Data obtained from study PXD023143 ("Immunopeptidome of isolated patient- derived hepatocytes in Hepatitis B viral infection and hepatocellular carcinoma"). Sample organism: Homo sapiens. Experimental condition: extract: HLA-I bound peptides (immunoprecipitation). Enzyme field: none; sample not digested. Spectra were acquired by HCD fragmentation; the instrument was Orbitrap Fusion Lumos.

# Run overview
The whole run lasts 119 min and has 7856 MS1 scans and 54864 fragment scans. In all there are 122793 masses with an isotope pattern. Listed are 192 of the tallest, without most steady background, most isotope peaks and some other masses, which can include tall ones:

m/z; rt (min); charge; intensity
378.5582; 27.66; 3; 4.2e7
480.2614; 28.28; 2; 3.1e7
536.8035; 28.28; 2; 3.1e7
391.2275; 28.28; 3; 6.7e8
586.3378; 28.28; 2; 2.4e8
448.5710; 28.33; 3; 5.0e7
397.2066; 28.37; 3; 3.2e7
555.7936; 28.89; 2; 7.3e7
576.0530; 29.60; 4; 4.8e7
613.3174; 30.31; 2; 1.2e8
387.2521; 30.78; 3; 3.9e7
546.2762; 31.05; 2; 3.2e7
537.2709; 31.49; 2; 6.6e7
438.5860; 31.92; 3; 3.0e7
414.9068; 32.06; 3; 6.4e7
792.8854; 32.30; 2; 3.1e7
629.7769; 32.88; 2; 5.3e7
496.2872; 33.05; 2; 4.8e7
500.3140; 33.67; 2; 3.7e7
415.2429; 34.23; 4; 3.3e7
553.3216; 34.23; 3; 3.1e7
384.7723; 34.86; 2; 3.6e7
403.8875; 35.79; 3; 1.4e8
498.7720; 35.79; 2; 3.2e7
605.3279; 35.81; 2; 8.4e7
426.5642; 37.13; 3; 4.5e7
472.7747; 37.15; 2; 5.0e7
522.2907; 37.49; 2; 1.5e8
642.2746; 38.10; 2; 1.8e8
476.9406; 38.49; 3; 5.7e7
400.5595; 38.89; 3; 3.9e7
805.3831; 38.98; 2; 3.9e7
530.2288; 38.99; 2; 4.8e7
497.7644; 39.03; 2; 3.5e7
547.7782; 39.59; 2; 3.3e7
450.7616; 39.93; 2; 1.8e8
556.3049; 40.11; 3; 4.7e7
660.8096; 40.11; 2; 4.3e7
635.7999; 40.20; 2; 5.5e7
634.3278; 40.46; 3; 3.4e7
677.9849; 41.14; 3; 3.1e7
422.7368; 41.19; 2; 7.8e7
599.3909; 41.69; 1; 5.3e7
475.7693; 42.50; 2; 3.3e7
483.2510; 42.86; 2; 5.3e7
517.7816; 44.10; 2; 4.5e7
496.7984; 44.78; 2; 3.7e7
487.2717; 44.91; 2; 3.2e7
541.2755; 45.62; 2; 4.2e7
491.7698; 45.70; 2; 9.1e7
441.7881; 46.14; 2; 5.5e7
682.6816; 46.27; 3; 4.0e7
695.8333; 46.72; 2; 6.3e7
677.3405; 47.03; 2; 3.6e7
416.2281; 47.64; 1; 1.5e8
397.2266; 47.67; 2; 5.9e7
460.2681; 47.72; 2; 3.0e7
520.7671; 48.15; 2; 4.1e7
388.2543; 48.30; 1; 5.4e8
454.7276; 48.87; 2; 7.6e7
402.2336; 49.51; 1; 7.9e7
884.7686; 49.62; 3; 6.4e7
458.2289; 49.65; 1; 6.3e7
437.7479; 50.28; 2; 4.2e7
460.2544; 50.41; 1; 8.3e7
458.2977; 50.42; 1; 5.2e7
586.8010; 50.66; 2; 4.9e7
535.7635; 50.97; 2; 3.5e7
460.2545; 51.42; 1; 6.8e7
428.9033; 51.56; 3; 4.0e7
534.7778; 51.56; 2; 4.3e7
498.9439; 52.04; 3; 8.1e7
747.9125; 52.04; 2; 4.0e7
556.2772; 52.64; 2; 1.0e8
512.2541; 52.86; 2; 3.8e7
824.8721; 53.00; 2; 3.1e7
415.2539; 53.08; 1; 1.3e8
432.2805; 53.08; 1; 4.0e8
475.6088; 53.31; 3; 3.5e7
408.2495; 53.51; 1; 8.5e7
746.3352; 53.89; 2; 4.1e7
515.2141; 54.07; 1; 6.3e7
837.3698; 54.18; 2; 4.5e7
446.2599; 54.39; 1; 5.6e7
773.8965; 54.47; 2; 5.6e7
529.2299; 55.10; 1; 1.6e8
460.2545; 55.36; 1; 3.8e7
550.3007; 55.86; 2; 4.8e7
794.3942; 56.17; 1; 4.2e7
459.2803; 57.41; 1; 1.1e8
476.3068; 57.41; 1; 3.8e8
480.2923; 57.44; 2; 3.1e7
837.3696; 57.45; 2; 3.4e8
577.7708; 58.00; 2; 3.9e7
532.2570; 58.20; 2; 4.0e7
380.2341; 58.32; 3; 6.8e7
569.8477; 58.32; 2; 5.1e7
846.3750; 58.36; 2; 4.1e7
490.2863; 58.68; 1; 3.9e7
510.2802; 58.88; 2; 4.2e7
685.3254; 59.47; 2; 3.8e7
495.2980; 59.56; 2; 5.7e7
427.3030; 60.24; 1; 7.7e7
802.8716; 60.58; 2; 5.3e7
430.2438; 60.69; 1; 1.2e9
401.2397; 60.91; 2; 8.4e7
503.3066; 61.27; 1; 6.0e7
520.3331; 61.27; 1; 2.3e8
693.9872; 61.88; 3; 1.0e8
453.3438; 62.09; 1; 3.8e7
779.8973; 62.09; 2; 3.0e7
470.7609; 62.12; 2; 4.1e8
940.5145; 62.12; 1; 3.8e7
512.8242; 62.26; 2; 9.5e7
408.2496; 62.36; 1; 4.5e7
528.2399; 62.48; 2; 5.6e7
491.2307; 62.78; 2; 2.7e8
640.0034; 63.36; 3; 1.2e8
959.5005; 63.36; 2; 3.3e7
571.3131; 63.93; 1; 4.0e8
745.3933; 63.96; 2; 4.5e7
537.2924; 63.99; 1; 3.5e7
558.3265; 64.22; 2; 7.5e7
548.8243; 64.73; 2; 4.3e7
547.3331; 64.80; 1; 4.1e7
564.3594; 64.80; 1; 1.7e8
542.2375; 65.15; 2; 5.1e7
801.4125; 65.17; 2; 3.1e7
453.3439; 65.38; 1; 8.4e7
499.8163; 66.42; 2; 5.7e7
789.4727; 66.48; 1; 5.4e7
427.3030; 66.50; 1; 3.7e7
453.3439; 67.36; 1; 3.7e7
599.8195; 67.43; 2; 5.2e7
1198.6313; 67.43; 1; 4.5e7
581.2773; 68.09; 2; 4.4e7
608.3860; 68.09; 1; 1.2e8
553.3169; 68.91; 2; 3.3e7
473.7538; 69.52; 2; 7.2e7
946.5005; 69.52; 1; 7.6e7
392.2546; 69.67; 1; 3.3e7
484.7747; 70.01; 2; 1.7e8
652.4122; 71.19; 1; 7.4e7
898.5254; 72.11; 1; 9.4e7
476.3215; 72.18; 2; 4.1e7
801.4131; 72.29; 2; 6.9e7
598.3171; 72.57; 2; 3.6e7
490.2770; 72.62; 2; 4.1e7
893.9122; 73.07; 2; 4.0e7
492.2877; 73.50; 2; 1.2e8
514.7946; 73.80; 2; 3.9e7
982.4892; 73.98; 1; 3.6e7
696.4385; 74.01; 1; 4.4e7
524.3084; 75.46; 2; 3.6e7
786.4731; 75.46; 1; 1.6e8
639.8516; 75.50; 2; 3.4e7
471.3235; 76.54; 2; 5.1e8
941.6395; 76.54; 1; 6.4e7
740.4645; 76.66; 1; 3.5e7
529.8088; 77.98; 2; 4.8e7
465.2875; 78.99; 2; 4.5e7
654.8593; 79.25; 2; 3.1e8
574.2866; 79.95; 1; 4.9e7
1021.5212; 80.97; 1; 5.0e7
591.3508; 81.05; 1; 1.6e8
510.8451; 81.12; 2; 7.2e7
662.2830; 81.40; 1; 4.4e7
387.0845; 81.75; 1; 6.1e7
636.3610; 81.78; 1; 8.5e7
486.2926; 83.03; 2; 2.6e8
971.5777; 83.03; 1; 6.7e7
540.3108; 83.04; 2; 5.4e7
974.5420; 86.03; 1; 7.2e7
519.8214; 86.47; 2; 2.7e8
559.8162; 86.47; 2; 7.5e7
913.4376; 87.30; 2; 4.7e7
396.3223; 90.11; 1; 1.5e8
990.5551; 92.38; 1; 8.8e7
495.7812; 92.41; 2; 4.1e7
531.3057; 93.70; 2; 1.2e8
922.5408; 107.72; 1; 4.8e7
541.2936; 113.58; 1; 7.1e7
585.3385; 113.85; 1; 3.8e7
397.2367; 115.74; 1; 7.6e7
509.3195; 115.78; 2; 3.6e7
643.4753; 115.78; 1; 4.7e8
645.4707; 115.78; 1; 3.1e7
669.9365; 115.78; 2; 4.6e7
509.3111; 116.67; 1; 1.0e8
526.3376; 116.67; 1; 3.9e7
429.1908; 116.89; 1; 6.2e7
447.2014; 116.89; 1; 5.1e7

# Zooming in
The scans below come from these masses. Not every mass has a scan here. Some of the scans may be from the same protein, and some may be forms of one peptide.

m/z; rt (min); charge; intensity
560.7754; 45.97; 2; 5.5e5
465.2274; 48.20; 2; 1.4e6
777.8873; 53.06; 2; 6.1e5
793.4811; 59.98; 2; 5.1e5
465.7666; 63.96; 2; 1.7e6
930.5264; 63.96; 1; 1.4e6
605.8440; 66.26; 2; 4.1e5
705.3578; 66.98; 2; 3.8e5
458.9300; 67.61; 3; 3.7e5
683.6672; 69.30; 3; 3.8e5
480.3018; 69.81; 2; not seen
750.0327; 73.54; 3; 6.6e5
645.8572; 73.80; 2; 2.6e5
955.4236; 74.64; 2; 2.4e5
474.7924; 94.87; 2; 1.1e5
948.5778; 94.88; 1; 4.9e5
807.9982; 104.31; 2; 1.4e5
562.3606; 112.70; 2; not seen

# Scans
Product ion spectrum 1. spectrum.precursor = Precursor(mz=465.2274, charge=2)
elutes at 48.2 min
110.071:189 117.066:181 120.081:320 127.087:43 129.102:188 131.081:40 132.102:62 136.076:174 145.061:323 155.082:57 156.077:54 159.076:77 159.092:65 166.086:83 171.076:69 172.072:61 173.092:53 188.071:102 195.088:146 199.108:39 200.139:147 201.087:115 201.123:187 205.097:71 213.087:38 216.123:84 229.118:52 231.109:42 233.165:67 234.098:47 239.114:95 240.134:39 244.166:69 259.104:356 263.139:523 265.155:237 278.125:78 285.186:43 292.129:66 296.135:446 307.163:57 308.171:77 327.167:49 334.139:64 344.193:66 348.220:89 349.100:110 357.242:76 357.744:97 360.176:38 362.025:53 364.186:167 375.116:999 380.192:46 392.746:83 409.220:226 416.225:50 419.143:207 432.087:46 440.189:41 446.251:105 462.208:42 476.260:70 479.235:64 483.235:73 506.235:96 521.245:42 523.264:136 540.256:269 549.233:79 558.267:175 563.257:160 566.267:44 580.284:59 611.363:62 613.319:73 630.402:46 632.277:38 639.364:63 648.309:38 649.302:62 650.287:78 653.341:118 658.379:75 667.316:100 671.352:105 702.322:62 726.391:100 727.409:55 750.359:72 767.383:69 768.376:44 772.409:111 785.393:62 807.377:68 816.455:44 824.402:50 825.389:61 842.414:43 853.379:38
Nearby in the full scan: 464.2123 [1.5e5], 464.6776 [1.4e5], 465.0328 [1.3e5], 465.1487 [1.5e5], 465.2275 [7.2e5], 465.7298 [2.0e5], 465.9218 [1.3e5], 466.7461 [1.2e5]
Sequences that fit: {"SGNLGHTPF": 0.99}
Source protein: Cytochrome b-c1 complex subunit 2, mitochondrial (UQCRC2, P22695)
Ion assignments: {"110.071": "imm. H", "117.066": "a2", "120.081": "imm. F", "145.061": "b2", "166.086": "y1", "231.109": "a3", "259.104": "b3", "263.139": "y2", "278.125": "internal-GHT-H2O", "296.135": "internal-GHT", "308.171": "internal-LGH", "364.186": "y3", "409.220": "internal-LGHT", "483.235": "y4-H2O", "540.256": "y5-H2O", "558.267": "y5", "566.267": "b6", "649.302": "b7-H2O", "650.287": "b7-NH3", "653.341": "y6-H2O", "667.316": "b7", "671.352": "y6", "767.383": "y7-H2O", "785.393": "y7", "824.402": "y8-H2O", "825.389": "y8-NH3", "842.414": "y8"}

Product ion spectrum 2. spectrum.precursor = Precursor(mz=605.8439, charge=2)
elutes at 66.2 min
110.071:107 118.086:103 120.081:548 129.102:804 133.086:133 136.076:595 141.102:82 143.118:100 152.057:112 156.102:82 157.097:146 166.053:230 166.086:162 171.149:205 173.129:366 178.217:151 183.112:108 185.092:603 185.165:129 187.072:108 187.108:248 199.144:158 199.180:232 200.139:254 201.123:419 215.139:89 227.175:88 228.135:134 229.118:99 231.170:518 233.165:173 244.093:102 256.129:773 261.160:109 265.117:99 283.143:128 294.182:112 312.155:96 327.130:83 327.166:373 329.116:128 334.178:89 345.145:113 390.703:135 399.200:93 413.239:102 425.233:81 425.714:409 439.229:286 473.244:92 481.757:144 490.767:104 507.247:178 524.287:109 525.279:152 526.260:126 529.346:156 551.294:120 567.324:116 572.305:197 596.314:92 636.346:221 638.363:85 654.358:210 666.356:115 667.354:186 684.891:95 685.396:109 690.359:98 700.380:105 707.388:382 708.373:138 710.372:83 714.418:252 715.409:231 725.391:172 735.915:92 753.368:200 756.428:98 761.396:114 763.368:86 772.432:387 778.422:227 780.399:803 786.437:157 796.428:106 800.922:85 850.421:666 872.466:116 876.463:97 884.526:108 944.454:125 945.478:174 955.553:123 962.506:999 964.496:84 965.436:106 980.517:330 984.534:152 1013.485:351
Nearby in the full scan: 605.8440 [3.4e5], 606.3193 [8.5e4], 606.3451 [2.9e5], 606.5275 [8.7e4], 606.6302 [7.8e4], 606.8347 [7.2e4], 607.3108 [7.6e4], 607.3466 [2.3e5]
Sequences that fit: {"(ac)-AAAAKPNNLSLV": 0.99}
Source protein: Sorbitol dehydrogenase (SORD, Q00796)
Ion assignments: {"118.086": "y1", "157.097": "a2", "185.092": "b2", "228.135": "a3", "231.170": "y2", "256.129": "b3", "327.166": "b4", "390.703": "b8^2+", "439.229": "internal-PNNL", "481.757": "b10-H2O^2+", "490.767": "b10^2+", "526.260": "internal-PNNLS", "638.363": "a7", "666.356": "b7", "756.428": "y7", "763.368": "b8-NH3", "780.399": "b8", "876.463": "b9-NH3", "884.526": "y8", "955.553": "y9", "962.506": "b10-H2O", "980.517": "b10"}

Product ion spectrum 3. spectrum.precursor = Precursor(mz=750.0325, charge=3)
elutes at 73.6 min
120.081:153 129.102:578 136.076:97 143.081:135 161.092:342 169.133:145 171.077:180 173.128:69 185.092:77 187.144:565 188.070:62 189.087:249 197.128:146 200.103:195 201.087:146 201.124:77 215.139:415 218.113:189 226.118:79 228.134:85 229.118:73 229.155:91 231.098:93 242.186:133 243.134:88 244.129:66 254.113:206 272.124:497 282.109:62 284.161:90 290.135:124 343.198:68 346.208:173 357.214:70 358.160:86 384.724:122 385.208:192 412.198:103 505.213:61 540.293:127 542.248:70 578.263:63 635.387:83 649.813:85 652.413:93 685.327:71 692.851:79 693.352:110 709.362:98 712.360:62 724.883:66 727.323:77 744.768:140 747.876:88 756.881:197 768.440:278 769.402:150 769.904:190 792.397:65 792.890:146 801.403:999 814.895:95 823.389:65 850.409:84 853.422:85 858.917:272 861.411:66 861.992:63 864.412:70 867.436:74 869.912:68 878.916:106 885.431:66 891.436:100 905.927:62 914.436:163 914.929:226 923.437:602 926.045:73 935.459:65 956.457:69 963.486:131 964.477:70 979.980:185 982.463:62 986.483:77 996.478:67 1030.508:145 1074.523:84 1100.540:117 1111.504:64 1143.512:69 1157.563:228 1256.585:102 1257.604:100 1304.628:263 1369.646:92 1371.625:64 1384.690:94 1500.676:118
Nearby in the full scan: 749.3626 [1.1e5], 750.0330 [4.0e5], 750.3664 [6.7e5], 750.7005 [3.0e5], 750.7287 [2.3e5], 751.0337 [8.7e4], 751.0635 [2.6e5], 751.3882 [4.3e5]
Sequences that fit: {"TSTIEDPSIFGHVEEM(ox)LKQA": 0.99}
Source protein: Acyl-CoA synthetase short-chain family member 3, mitochondrial (ACSS3, Q9H6R3)
Ion assignments: {"120.081": "imm. F", "161.092": "a2", "171.077": "b2-H2O", "173.128": "internal-SI-CO", "185.092": "internal-PS", "187.144": "internal-TI-CO", "189.087": "b2", "197.128": "internal-TI-H2O", "200.103": "y2-H2O", "201.087": "y2-NH3", "201.124": "internal-SI", "215.139": "internal-TI", "218.113": "y2", "229.118": "internal-VE", "242.186": "internal-LK", "243.134": "internal-IE", "272.124": "b3-H2O", "290.135": "b3", "346.208": "y3", "358.160": "internal-IED", "385.208": "b4-H2O", "709.362": "y12^2+", "769.402": "y14-CH4SO^2+", "769.904": "y14-CH4SO^2+ isotope", "792.397": "y14-H2O^2+", "792.890": "y14-NH3^2+", "801.403": "y14^2+", "850.409": "y15-NH3^2+", "858.917": "y15^2+", "864.412": "y7", "891.436": "y16-CH4SO^2+", "914.436": "y16-H2O^2+", "914.929": "y16-NH3^2+", "923.437": "y16^2+", "963.486": "y8", "979.980": "y17^2+", "1030.508": "y18^2+", "1100.540": "y9", "1157.563": "y10", "1304.628": "y11"}

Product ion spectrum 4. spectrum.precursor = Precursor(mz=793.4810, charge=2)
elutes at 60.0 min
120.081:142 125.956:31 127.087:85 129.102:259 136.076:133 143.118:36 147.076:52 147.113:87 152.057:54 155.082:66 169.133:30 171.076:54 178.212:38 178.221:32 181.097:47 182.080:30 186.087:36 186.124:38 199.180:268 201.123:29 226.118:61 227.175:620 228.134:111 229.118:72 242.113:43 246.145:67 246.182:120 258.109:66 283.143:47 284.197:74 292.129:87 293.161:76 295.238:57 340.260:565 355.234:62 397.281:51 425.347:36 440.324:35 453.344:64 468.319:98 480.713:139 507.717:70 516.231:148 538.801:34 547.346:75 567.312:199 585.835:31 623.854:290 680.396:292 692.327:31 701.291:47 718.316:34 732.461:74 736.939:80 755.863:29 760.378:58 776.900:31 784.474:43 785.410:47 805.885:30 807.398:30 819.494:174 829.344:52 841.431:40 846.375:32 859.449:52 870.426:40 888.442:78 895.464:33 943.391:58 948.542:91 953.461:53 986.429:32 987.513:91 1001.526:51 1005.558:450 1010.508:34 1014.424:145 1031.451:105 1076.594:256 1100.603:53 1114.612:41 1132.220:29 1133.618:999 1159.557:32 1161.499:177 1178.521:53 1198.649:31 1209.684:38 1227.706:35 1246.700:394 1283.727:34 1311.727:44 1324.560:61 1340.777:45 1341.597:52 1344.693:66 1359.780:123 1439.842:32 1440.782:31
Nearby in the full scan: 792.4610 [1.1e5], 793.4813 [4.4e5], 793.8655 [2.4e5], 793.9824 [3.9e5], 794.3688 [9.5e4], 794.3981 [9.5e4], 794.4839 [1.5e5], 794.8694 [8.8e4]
Sequences that fit: not identified

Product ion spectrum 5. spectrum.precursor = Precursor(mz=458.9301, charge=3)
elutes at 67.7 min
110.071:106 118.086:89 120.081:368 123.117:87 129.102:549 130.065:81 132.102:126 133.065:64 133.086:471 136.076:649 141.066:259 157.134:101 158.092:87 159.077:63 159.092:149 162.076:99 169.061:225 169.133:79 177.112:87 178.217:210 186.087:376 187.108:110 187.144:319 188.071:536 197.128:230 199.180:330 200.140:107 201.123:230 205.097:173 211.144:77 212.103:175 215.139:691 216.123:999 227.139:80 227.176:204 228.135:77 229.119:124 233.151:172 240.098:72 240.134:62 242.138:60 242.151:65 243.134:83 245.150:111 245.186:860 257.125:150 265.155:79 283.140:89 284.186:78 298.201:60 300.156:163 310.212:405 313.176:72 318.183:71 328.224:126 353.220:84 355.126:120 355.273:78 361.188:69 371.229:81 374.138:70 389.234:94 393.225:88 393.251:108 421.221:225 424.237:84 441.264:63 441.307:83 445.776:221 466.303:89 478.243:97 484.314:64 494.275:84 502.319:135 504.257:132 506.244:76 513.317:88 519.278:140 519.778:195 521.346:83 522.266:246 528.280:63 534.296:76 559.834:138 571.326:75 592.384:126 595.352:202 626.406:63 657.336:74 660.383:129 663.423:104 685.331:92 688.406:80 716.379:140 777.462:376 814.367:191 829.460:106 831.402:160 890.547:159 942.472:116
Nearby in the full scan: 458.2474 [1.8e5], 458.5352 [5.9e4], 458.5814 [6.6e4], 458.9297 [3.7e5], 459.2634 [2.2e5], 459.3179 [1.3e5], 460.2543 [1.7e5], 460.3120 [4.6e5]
Sequences that fit: {"ANADIINAAKKFV": 0.99}
Source protein: Cytochrome b-c1 complex subunit 2, mitochondrial (UQCRC2, P22695)
Ion assignments: {"118.086": "y1", "120.081": "imm. F", "158.092": "a2", "169.061": "b2-NH3", "186.087": "b2", "197.128": "y3^2+", "240.098": "b3-NH3", "257.125": "b3", "265.155": "y2", "300.156": "internal-ADI", "355.126": "b4-NH3", "389.234": "y7^2+", "393.251": "y3", "445.776": "y8^2+", "502.319": "y9^2+", "521.346": "y4", "559.834": "y10^2+", "592.384": "y5", "595.352": "y11^2+", "663.423": "y6", "777.462": "y7", "890.547": "y8"}

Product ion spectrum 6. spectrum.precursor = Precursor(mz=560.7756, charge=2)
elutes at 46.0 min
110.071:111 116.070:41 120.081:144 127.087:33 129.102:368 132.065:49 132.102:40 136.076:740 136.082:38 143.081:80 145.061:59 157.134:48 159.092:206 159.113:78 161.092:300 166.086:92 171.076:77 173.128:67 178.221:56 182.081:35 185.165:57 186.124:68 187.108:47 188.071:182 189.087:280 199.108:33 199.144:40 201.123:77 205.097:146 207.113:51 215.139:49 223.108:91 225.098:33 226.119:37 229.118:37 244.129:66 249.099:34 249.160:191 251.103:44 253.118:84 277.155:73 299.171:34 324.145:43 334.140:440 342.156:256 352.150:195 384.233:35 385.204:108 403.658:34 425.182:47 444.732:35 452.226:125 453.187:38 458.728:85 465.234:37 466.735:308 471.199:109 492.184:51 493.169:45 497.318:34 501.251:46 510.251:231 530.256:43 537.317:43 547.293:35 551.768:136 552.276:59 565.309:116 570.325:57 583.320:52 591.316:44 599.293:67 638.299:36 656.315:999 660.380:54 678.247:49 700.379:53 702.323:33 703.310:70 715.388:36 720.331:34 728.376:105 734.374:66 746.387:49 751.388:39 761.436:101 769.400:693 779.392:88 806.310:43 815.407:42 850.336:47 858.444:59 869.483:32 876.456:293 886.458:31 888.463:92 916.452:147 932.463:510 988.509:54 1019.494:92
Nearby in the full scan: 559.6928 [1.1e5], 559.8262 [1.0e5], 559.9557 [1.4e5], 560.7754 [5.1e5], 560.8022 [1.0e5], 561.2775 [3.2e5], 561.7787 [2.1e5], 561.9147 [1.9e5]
Sequences that fit: {"TSYLGKEHW": 0.99}
Source protein: Pleckstrin homology domain-containing family M member 2 (PLEKHM2, Q8IWE5)
Ion assignments: {"110.071": "imm. H", "136.076": "imm. Y", "159.092": "imm. W", "161.092": "a2", "171.076": "b2-H2O", "186.124": "internal-GK", "189.087": "b2", "205.097": "y1", "223.108": "internal-SY-CO", "249.160": "internal-YL-CO", "251.103": "internal-SY", "277.155": "internal-YL", "324.145": "y2-H2O", "334.140": "b3-H2O", "342.156": "y2", "352.150": "b3", "385.204": "y6^2+", "452.226": "internal-GKEH", "453.187": "y3-H2O", "458.728": "b8^2+", "465.234": "b4", "466.735": "y7^2+", "471.199": "y3", "501.251": "y8-H2O^2+", "510.251": "y8^2+", "551.768": "p-H2O^2+", "599.293": "y4", "638.299": "y5-H2O", "656.315": "y5", "751.388": "y6-H2O", "769.400": "y6", "779.392": "b7", "888.463": "a8", "916.452": "b8", "932.463": "y7", "1019.494": "y8"}

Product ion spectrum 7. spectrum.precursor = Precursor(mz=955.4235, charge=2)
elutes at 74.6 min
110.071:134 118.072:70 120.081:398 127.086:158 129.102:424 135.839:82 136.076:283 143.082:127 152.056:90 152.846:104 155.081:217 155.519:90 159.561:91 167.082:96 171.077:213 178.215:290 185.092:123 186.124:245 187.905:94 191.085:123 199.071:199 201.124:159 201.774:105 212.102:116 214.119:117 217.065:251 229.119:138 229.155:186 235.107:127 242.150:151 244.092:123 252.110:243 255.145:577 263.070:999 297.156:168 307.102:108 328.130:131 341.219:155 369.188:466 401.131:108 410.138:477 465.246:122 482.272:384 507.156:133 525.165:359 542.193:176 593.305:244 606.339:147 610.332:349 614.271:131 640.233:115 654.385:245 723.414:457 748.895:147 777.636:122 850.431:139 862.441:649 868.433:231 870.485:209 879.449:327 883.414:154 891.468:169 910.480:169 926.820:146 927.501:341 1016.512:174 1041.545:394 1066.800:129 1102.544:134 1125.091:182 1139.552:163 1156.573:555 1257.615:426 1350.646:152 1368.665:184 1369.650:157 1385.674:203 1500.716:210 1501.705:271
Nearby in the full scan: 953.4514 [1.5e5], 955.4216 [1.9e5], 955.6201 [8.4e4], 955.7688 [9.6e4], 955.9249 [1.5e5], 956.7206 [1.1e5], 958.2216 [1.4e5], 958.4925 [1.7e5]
Sequences that fit: {"M(ox)DFDQTDNGFLQLNHV": 0.99}
Source protein: Peroxisomal acyl-coenzyme A oxidase 2 (ACOX2, Q99424)
Ion assignments: {"110.071": "imm. H", "120.081": "imm. F", "199.071": "b2-CH4SO", "242.150": "internal-LQ", "244.092": "internal-DQ", "252.110": "internal-NH", "255.145": "y2", "263.070": "b2", "369.188": "y3", "410.138": "b3", "465.246": "y4-NH3", "482.272": "y4", "507.156": "b4-H2O", "525.165": "b4", "593.305": "y5-NH3", "610.332": "y5", "723.414": "y6", "870.485": "y7", "910.480": "y8-NH3", "927.501": "y8", "1041.545": "y9", "1139.552": "y10-NH3", "1156.573": "y10", "1257.615": "y11", "1368.665": "y12-NH3", "1385.674": "y12", "1500.716": "y13"}

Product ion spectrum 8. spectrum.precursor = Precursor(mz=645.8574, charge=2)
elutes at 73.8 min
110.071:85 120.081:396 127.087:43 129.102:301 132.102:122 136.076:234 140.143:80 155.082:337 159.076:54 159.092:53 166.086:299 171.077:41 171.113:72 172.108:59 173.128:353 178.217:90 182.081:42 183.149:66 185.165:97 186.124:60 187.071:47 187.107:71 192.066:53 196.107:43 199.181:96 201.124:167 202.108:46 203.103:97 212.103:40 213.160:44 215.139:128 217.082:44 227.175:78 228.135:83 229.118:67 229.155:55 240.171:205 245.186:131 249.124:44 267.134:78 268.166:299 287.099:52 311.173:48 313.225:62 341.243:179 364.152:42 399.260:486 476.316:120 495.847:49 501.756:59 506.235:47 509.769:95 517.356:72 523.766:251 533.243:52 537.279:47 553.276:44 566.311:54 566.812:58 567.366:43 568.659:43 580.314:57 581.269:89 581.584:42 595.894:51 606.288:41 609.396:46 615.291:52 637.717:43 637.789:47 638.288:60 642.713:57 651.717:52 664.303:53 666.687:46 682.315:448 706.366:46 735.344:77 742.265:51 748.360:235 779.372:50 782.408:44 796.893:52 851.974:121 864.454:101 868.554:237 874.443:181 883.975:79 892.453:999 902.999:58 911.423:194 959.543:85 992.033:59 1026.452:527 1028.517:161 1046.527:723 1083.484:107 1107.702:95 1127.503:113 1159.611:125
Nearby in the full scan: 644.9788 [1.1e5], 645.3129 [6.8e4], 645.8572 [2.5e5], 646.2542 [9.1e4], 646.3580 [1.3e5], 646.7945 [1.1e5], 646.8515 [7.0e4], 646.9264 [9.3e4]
Sequences that fit: {"SLQDHTPLPGII": 0.99}
Source protein: Peroxisomal acyl-coenzyme A oxidase 2 (ACOX2, Q99424)
Ion assignments: {"110.071": "imm. H", "132.102": "y1", "173.128": "a2", "201.124": "b2", "227.175": "y2-H2O", "245.186": "y2", "268.166": "internal-LPG", "311.173": "b3-H2O", "399.260": "y4", "523.766": "b10^2+", "553.276": "a5", "580.314": "b11^2+", "581.269": "b5", "609.396": "y6", "664.303": "b6-H2O", "682.315": "b6", "779.372": "b7", "864.454": "a8", "874.443": "b8-H2O", "892.453": "b8", "1028.517": "b10-H2O", "1046.527": "b10", "1159.611": "b11"}

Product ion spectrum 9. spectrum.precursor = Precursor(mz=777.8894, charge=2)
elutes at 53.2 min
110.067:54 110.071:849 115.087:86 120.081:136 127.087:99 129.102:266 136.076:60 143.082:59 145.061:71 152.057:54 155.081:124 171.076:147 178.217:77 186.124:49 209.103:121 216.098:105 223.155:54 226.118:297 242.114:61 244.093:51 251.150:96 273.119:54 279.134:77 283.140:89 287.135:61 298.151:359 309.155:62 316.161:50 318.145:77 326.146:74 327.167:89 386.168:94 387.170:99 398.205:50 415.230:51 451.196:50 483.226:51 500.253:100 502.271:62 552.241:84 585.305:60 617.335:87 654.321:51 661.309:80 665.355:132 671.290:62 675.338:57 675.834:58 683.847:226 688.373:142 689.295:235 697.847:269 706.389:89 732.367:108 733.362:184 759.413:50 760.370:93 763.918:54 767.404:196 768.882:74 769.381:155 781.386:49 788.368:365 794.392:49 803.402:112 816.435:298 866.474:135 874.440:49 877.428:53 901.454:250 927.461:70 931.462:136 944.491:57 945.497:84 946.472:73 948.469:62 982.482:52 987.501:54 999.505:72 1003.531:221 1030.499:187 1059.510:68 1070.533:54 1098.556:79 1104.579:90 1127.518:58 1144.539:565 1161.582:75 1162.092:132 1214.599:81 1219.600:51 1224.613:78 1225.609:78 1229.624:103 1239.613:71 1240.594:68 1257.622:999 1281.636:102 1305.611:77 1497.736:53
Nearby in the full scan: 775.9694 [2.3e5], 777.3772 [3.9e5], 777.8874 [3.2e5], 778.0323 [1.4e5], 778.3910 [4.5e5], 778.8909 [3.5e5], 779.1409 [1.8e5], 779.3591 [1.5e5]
Sequences that fit: {"(pyro)-QNPQTHVIENLHAA": 0.99}
Source protein: Cytochrome b-c1 complex subunit 2, mitochondrial (UQCRC2, P22695)
Ion assignments: {"110.071": "imm. H", "143.082": "y2-H2O", "209.103": "internal-HA", "216.098": "internal-EN-CO", "223.155": "internal-LH-CO", "226.118": "internal-PQ", "244.093": "internal-EN", "251.150": "internal-LH", "298.151": "y3", "309.155": "internal-PQT-H2O", "327.167": "internal-PQT", "451.196": "b4", "502.271": "y9^2+", "552.241": "b5", "654.321": "y6", "661.309": "a6", "665.355": "y12^2+", "671.290": "b6-H2O", "689.295": "b6", "697.847": "b12^2+", "733.362": "b13^2+", "760.370": "a7", "767.404": "y7", "768.882": "p-H2O^2+", "769.381": "p-NH3^2+", "788.368": "b7", "866.474": "y8", "901.454": "b8", "1003.531": "y9", "1030.499": "b9", "1104.579": "y10", "1127.518": "b10-NH3", "1144.539": "b10", "1229.624": "a11", "1239.613": "b11-H2O", "1240.594": "b11-NH3", "1257.622": "b11"}

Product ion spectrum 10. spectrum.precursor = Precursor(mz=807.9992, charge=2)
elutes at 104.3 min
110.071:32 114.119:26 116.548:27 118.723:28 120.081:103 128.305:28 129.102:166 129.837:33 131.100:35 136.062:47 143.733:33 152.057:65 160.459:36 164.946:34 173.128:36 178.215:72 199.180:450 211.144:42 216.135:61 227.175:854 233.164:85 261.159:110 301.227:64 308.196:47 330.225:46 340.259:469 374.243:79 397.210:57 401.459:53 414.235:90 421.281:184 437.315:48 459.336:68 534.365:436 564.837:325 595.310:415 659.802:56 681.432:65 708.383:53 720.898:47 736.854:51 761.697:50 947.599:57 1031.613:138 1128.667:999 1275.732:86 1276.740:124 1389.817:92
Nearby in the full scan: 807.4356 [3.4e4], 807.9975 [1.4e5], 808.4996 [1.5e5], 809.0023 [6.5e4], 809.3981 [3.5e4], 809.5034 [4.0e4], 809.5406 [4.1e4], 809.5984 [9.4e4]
Sequences that fit: {"IILFPPLLIPTSKY": 0.99}
Source protein: ATP synthase F(0) complex subunit a (MT-ATP6, P00846)
Ion assignments: {"120.081": "imm. F", "199.180": "a2", "211.144": "internal-PL", "216.135": "internal-SK", "227.175": "b2", "233.164": "internal-LF-CO", "261.159": "internal-LF", "308.196": "internal-PPL", "340.259": "b3", "374.243": "internal-ILF", "397.210": "y3", "414.235": "internal-PTSK", "421.281": "internal-PPLL", "437.315": "internal-PLLI", "534.365": "internal-PPLLI", "564.837": "y10^2+", "595.310": "y5", "681.432": "b6", "1031.613": "y9", "1128.667": "y10", "1275.732": "y11", "1276.740": "y11 isotope"}

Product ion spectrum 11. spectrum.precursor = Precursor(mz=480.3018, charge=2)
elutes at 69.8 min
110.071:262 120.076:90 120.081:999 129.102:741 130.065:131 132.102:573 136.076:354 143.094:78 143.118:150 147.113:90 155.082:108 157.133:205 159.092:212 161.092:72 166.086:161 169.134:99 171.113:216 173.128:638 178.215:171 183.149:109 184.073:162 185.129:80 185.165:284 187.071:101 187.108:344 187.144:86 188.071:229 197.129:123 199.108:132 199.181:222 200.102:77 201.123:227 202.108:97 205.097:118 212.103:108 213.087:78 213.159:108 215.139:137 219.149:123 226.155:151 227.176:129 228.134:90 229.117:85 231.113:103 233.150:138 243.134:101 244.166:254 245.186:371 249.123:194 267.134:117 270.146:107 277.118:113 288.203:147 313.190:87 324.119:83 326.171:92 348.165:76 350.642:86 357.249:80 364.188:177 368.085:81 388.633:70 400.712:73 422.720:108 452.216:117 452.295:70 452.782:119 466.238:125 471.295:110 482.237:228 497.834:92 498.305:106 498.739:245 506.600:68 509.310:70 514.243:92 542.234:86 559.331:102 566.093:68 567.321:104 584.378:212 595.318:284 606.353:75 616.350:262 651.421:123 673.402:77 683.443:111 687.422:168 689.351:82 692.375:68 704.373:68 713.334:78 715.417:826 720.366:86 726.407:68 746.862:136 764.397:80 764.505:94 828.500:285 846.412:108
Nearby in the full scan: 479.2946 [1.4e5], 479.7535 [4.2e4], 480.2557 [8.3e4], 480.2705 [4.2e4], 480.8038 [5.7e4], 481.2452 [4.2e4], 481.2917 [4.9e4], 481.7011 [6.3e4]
Sequences that fit: no peptide assigned

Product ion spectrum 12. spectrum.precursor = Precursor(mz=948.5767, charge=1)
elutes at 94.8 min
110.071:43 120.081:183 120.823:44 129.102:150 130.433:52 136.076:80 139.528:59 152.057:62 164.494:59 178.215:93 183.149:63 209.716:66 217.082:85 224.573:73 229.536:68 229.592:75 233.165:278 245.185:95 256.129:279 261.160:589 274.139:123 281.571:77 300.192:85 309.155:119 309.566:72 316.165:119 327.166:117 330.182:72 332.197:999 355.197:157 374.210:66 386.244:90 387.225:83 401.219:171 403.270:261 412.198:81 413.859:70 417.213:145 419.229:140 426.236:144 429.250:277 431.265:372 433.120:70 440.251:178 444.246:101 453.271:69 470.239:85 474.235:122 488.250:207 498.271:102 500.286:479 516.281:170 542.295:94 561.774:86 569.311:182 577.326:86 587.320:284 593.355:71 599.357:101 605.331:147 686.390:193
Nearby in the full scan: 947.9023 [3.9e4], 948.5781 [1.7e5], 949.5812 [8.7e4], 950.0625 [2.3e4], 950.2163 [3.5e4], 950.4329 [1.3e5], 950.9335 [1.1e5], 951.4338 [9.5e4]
Sequences that fit: {"FLAVSSVLL": 0.90}
Source protein: Transmembrane protein 140 (TMEM140, Q9NV12)
Ion assignments: {"120.081": "imm. F", "233.165": "a2", "245.185": "y2", "256.129": "internal-VSS-H2O", "261.160": "b2", "274.139": "internal-VSS", "300.192": "internal-SVL", "332.197": "b3", "387.225": "internal-SSVL", "403.270": "a4", "431.265": "b4", "500.286": "b5-H2O", "587.320": "b6-H2O", "605.331": "b6", "686.390": "b7-H2O"}

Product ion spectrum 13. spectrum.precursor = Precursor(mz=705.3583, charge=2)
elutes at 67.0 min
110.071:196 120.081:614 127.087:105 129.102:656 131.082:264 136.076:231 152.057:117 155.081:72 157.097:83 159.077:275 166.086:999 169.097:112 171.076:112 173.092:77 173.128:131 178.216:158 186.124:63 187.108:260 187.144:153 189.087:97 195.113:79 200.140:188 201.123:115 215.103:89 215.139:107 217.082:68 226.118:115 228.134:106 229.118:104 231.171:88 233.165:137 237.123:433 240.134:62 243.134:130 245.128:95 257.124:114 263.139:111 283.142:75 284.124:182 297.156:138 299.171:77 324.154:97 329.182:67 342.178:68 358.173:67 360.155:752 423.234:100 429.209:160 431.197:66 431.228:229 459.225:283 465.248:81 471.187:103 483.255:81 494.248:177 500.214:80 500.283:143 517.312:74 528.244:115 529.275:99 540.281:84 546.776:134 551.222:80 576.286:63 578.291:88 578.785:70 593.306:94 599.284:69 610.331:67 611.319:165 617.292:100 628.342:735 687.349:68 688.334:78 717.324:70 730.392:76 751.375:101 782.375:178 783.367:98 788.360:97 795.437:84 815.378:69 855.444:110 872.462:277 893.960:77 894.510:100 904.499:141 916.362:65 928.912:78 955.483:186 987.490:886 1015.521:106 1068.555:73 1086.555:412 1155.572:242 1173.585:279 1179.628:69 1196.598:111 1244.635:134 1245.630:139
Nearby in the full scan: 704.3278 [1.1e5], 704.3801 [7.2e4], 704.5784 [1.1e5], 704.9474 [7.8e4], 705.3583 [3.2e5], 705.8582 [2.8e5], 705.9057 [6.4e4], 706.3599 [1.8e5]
Sequences that fit: {"AKATQQPFDVSAF": 0.99}
Source protein: Cytochrome b-c1 complex subunit 2, mitochondrial (UQCRC2, P22695)
Ion assignments: {"120.081": "imm. F", "166.086": "y1", "200.140": "b2", "237.123": "y2", "324.154": "y3", "358.173": "internal-TQQ", "360.155": "internal-PFD", "429.209": "internal-ATQQ", "459.225": "internal-PFDV", "483.255": "b5-NH3", "494.248": "b9^2+", "500.283": "b5", "578.291": "b11-H2O^2+", "578.785": "b11-NH3^2+", "610.331": "b6-H2O", "611.319": "b6-NH3", "617.292": "internal-PFDVSA", "628.342": "b6", "782.375": "y7", "855.444": "b8-NH3", "872.462": "b8", "987.490": "b9", "1068.555": "b10-H2O", "1086.555": "b10", "1155.572": "b11-H2O", "1173.585": "b11", "1244.635": "b12", "1245.630": "b12 isotope"}

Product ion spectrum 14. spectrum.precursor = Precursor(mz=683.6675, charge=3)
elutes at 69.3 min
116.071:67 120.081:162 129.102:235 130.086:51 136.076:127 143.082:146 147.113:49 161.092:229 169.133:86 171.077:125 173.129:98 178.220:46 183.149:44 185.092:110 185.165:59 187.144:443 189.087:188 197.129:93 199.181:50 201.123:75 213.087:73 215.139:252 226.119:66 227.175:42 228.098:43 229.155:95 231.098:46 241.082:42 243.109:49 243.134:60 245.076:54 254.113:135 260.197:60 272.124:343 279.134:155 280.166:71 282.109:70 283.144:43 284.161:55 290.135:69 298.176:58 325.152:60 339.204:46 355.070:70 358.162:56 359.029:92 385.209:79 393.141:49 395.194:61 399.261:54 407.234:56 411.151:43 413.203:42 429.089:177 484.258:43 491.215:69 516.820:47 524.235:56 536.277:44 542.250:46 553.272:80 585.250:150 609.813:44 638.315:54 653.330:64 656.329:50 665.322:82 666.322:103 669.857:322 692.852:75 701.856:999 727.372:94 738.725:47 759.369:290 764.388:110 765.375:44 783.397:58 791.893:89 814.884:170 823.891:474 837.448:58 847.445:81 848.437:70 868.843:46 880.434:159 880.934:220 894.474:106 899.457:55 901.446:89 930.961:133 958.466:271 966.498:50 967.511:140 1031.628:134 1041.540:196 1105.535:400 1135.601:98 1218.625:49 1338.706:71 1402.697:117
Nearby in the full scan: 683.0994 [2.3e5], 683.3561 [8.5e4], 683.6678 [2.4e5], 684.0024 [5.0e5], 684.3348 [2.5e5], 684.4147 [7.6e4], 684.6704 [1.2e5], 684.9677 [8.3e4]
Against scan 3, the neutral mass is about 199.10 Da lighter. The peaks in common include scan 3's b2 and b3. Moved by the same mass: that scan's y3 to 147.113 (y1 here), y7 to 665.322 (y5 here), y8 to 764.388 (y6 here), y9 to 901.446 (y7 here), y10 to 958.466 (y8 here).
Sequences that fit: {"TSTIEDPSIFGHVEEM(ox)LK": 0.99}
Source protein: Acyl-CoA synthetase short-chain family member 3, mitochondrial (ACSS3, Q9H6R3)
Ion assignments: {"120.081": "imm. F", "129.102": "y1-H2O", "130.086": "y1-NH3", "147.113": "y1", "161.092": "a2", "171.077": "b2-H2O", "173.129": "internal-SI-CO", "185.092": "internal-PS", "187.144": "internal-TI-CO", "189.087": "b2", "197.129": "internal-TI-H2O", "201.123": "internal-SI", "213.087": "internal-DP", "215.139": "internal-TI", "243.134": "internal-IE", "245.076": "internal-ED", "260.197": "y2", "272.124": "b3-H2O", "280.166": "internal-PSI-H2O", "290.135": "b3", "298.176": "internal-PSI", "358.162": "internal-IED", "385.209": "b4-H2O", "407.234": "y3", "413.203": "internal-DPSI", "536.277": "y4", "553.272": "y9^2+", "609.813": "y10^2+", "653.330": "y11^2+", "665.322": "y5", "669.857": "y12-CH4SO^2+", "701.856": "y12^2+", "727.372": "y13-CH4SO^2+", "759.369": "y13^2+", "764.388": "y6", "791.893": "y14-CH4SO^2+", "814.884": "y14-H2O^2+", "823.891": "y14^2+", "837.448": "y7-CH4SO", "848.437": "y15-CH4SO^2+", "880.434": "y15^2+", "880.934": "y15^2+ isotope", "894.474": "y8-CH4SO", "901.446": "y7", "930.961": "y16^2+", "958.466": "y8", "1041.540": "y9-CH4SO", "1105.535": "y9", "1218.625": "y10", "1338.706": "y12-CH4SO", "1402.697": "y12"}

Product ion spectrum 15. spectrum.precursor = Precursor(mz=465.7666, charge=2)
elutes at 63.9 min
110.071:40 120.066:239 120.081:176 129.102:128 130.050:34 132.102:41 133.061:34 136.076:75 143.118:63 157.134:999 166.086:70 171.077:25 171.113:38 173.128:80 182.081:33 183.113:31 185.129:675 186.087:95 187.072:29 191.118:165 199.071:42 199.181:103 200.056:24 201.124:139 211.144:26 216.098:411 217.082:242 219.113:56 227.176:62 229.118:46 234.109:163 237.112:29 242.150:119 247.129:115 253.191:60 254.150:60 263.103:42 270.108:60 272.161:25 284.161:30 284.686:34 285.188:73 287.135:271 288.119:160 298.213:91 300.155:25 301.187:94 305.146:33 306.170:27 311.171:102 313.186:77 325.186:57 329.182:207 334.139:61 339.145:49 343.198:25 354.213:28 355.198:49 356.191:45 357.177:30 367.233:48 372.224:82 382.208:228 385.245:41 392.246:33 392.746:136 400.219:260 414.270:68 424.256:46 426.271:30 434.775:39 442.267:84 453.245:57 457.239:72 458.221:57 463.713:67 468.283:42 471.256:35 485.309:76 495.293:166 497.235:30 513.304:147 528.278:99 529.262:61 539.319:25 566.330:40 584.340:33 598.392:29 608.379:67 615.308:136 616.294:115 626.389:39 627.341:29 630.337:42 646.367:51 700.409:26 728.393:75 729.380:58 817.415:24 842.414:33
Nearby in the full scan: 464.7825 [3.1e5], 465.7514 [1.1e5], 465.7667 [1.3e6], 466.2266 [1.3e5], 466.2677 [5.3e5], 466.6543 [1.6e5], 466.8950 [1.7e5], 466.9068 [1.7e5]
Sequences that fit: {"ALLSAGLANT": 0.95}
Source protein: Mucin-6 (MUC6, Q6W4X9)
Ion assignments: {"120.066": "y1", "143.118": "internal-GL-CO", "157.134": "a2", "171.113": "internal-GL", "173.128": "internal-LS-CO", "183.113": "internal-LS-H2O", "185.129": "b2", "186.087": "internal-AN", "199.181": "internal-LL-CO", "201.124": "internal-LS", "216.098": "y2-H2O", "217.082": "y2-NH3", "227.176": "internal-LL", "234.109": "y2", "242.150": "internal-AGL", "254.150": "internal-LSA-H2O", "272.161": "internal-LSA", "287.135": "y3-H2O", "288.119": "y3-NH3", "298.213": "b3", "305.146": "y3", "313.186": "internal-AGLA", "329.182": "internal-LSAG", "356.191": "internal-GLAN", "367.233": "b4-H2O", "385.245": "b4", "400.219": "y4-H2O", "457.239": "y5-H2O", "458.221": "y5-NH3", "485.309": "a6", "495.293": "b6-H2O", "513.304": "b6", "528.278": "y6-H2O", "529.262": "y6-NH3", "598.392": "a7", "608.379": "b7-H2O", "615.308": "y7-H2O", "616.294": "y7-NH3", "626.389": "b7", "728.393": "y8-H2O", "729.380": "y8-NH3"}

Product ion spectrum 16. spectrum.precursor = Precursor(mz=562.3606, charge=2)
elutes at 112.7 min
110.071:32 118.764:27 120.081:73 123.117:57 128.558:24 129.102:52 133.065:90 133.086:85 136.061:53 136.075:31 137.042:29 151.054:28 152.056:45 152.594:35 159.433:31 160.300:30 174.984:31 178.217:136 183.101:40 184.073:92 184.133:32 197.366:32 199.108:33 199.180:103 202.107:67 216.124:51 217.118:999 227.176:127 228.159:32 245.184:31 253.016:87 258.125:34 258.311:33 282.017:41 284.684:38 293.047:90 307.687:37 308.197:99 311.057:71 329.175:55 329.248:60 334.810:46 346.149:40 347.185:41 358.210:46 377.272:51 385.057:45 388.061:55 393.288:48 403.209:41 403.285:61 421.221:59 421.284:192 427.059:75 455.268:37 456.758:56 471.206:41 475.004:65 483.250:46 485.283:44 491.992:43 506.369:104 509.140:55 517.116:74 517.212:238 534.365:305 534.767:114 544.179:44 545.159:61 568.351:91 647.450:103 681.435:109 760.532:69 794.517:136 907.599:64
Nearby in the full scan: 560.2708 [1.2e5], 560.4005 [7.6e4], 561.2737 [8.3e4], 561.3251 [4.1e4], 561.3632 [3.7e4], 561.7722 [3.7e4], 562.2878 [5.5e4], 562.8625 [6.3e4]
Sequences that fit: {"ILFPPLLIPT": 0.99}
Source protein: ATP synthase F(0) complex subunit a (MT-ATP6, P00846)
Ion assignments: {"120.081": "imm. F", "199.108": "y2-H2O", "199.180": "a2", "217.118": "y2", "227.176": "b2", "308.197": "internal-PPL", "358.210": "internal-LFP", "421.284": "internal-PPLL", "455.268": "internal-LFPP", "534.365": "internal-PPLLI", "568.351": "b5", "681.435": "b6", "794.517": "b7", "907.599": "b8"}

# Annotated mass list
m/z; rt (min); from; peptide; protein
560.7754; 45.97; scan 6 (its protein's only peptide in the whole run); TSYLGKEHW; PLEKHM2 (rests on one peptide)
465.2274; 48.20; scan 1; SGNLGHTPF; UQCRC2
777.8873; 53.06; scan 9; (pyro)-QNPQTHVIENLHAA; UQCRC2
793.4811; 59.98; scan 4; unknown; -
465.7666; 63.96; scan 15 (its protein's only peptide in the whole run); ALLSAGLANT; MUC6 (rests on one peptide)
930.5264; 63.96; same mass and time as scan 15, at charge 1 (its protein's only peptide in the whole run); ALLSAGLANT; MUC6 (rests on one peptide)
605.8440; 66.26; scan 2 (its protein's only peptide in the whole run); (ac)-AAAAKPNNLSLV; SORD (rests on one peptide)
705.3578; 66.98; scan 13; AKATQQPFDVSAF; UQCRC2
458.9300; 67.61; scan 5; ANADIINAAKKFV; UQCRC2
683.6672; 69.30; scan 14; TSTIEDPSIFGHVEEM(ox)LK; ACSS3
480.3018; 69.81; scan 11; unknown; -
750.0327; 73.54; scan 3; TSTIEDPSIFGHVEEM(ox)LKQA; ACSS3
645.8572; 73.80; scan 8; SLQDHTPLPGII; ACOX2
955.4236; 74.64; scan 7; M(ox)DFDQTDNGFLQLNHV; ACOX2
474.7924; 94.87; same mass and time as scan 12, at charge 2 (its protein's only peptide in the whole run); FLAVSSVLL; TMEM140 (rests on one peptide)
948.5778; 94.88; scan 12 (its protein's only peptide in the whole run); FLAVSSVLL; TMEM140 (rests on one peptide)
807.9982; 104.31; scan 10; IILFPPLLIPTSKY; MT-ATP6
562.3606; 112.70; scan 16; ILFPPLLIPT; MT-ATP6

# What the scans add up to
- Scans 1, 5, 9 and 13: 4 peptides of Cytochrome b-c1 complex subunit 2, mitochondrial (UQCRC2, P22695). These scans cover residues 167-180, 314-326, 420-432 and 441-449 of its 453 residues.
- Scans 3 and 14: 2 peptides of Acyl-CoA synthetase short-chain family member 3, mitochondrial (ACSS3, Q9H6R3). These scans cover residues 667-686 of its 686 residues.
- Scans 7 and 8: 2 peptides of Peroxisomal acyl-coenzyme A oxidase 2 (ACOX2, Q99424). These scans cover residues 226-237 and 245-260 of its 681 residues.
- Scans 10 and 16: 2 peptides of ATP synthase F(0) complex subunit a (MT-ATP6, P00846). These scans cover residues 23-36 of its 226 residues.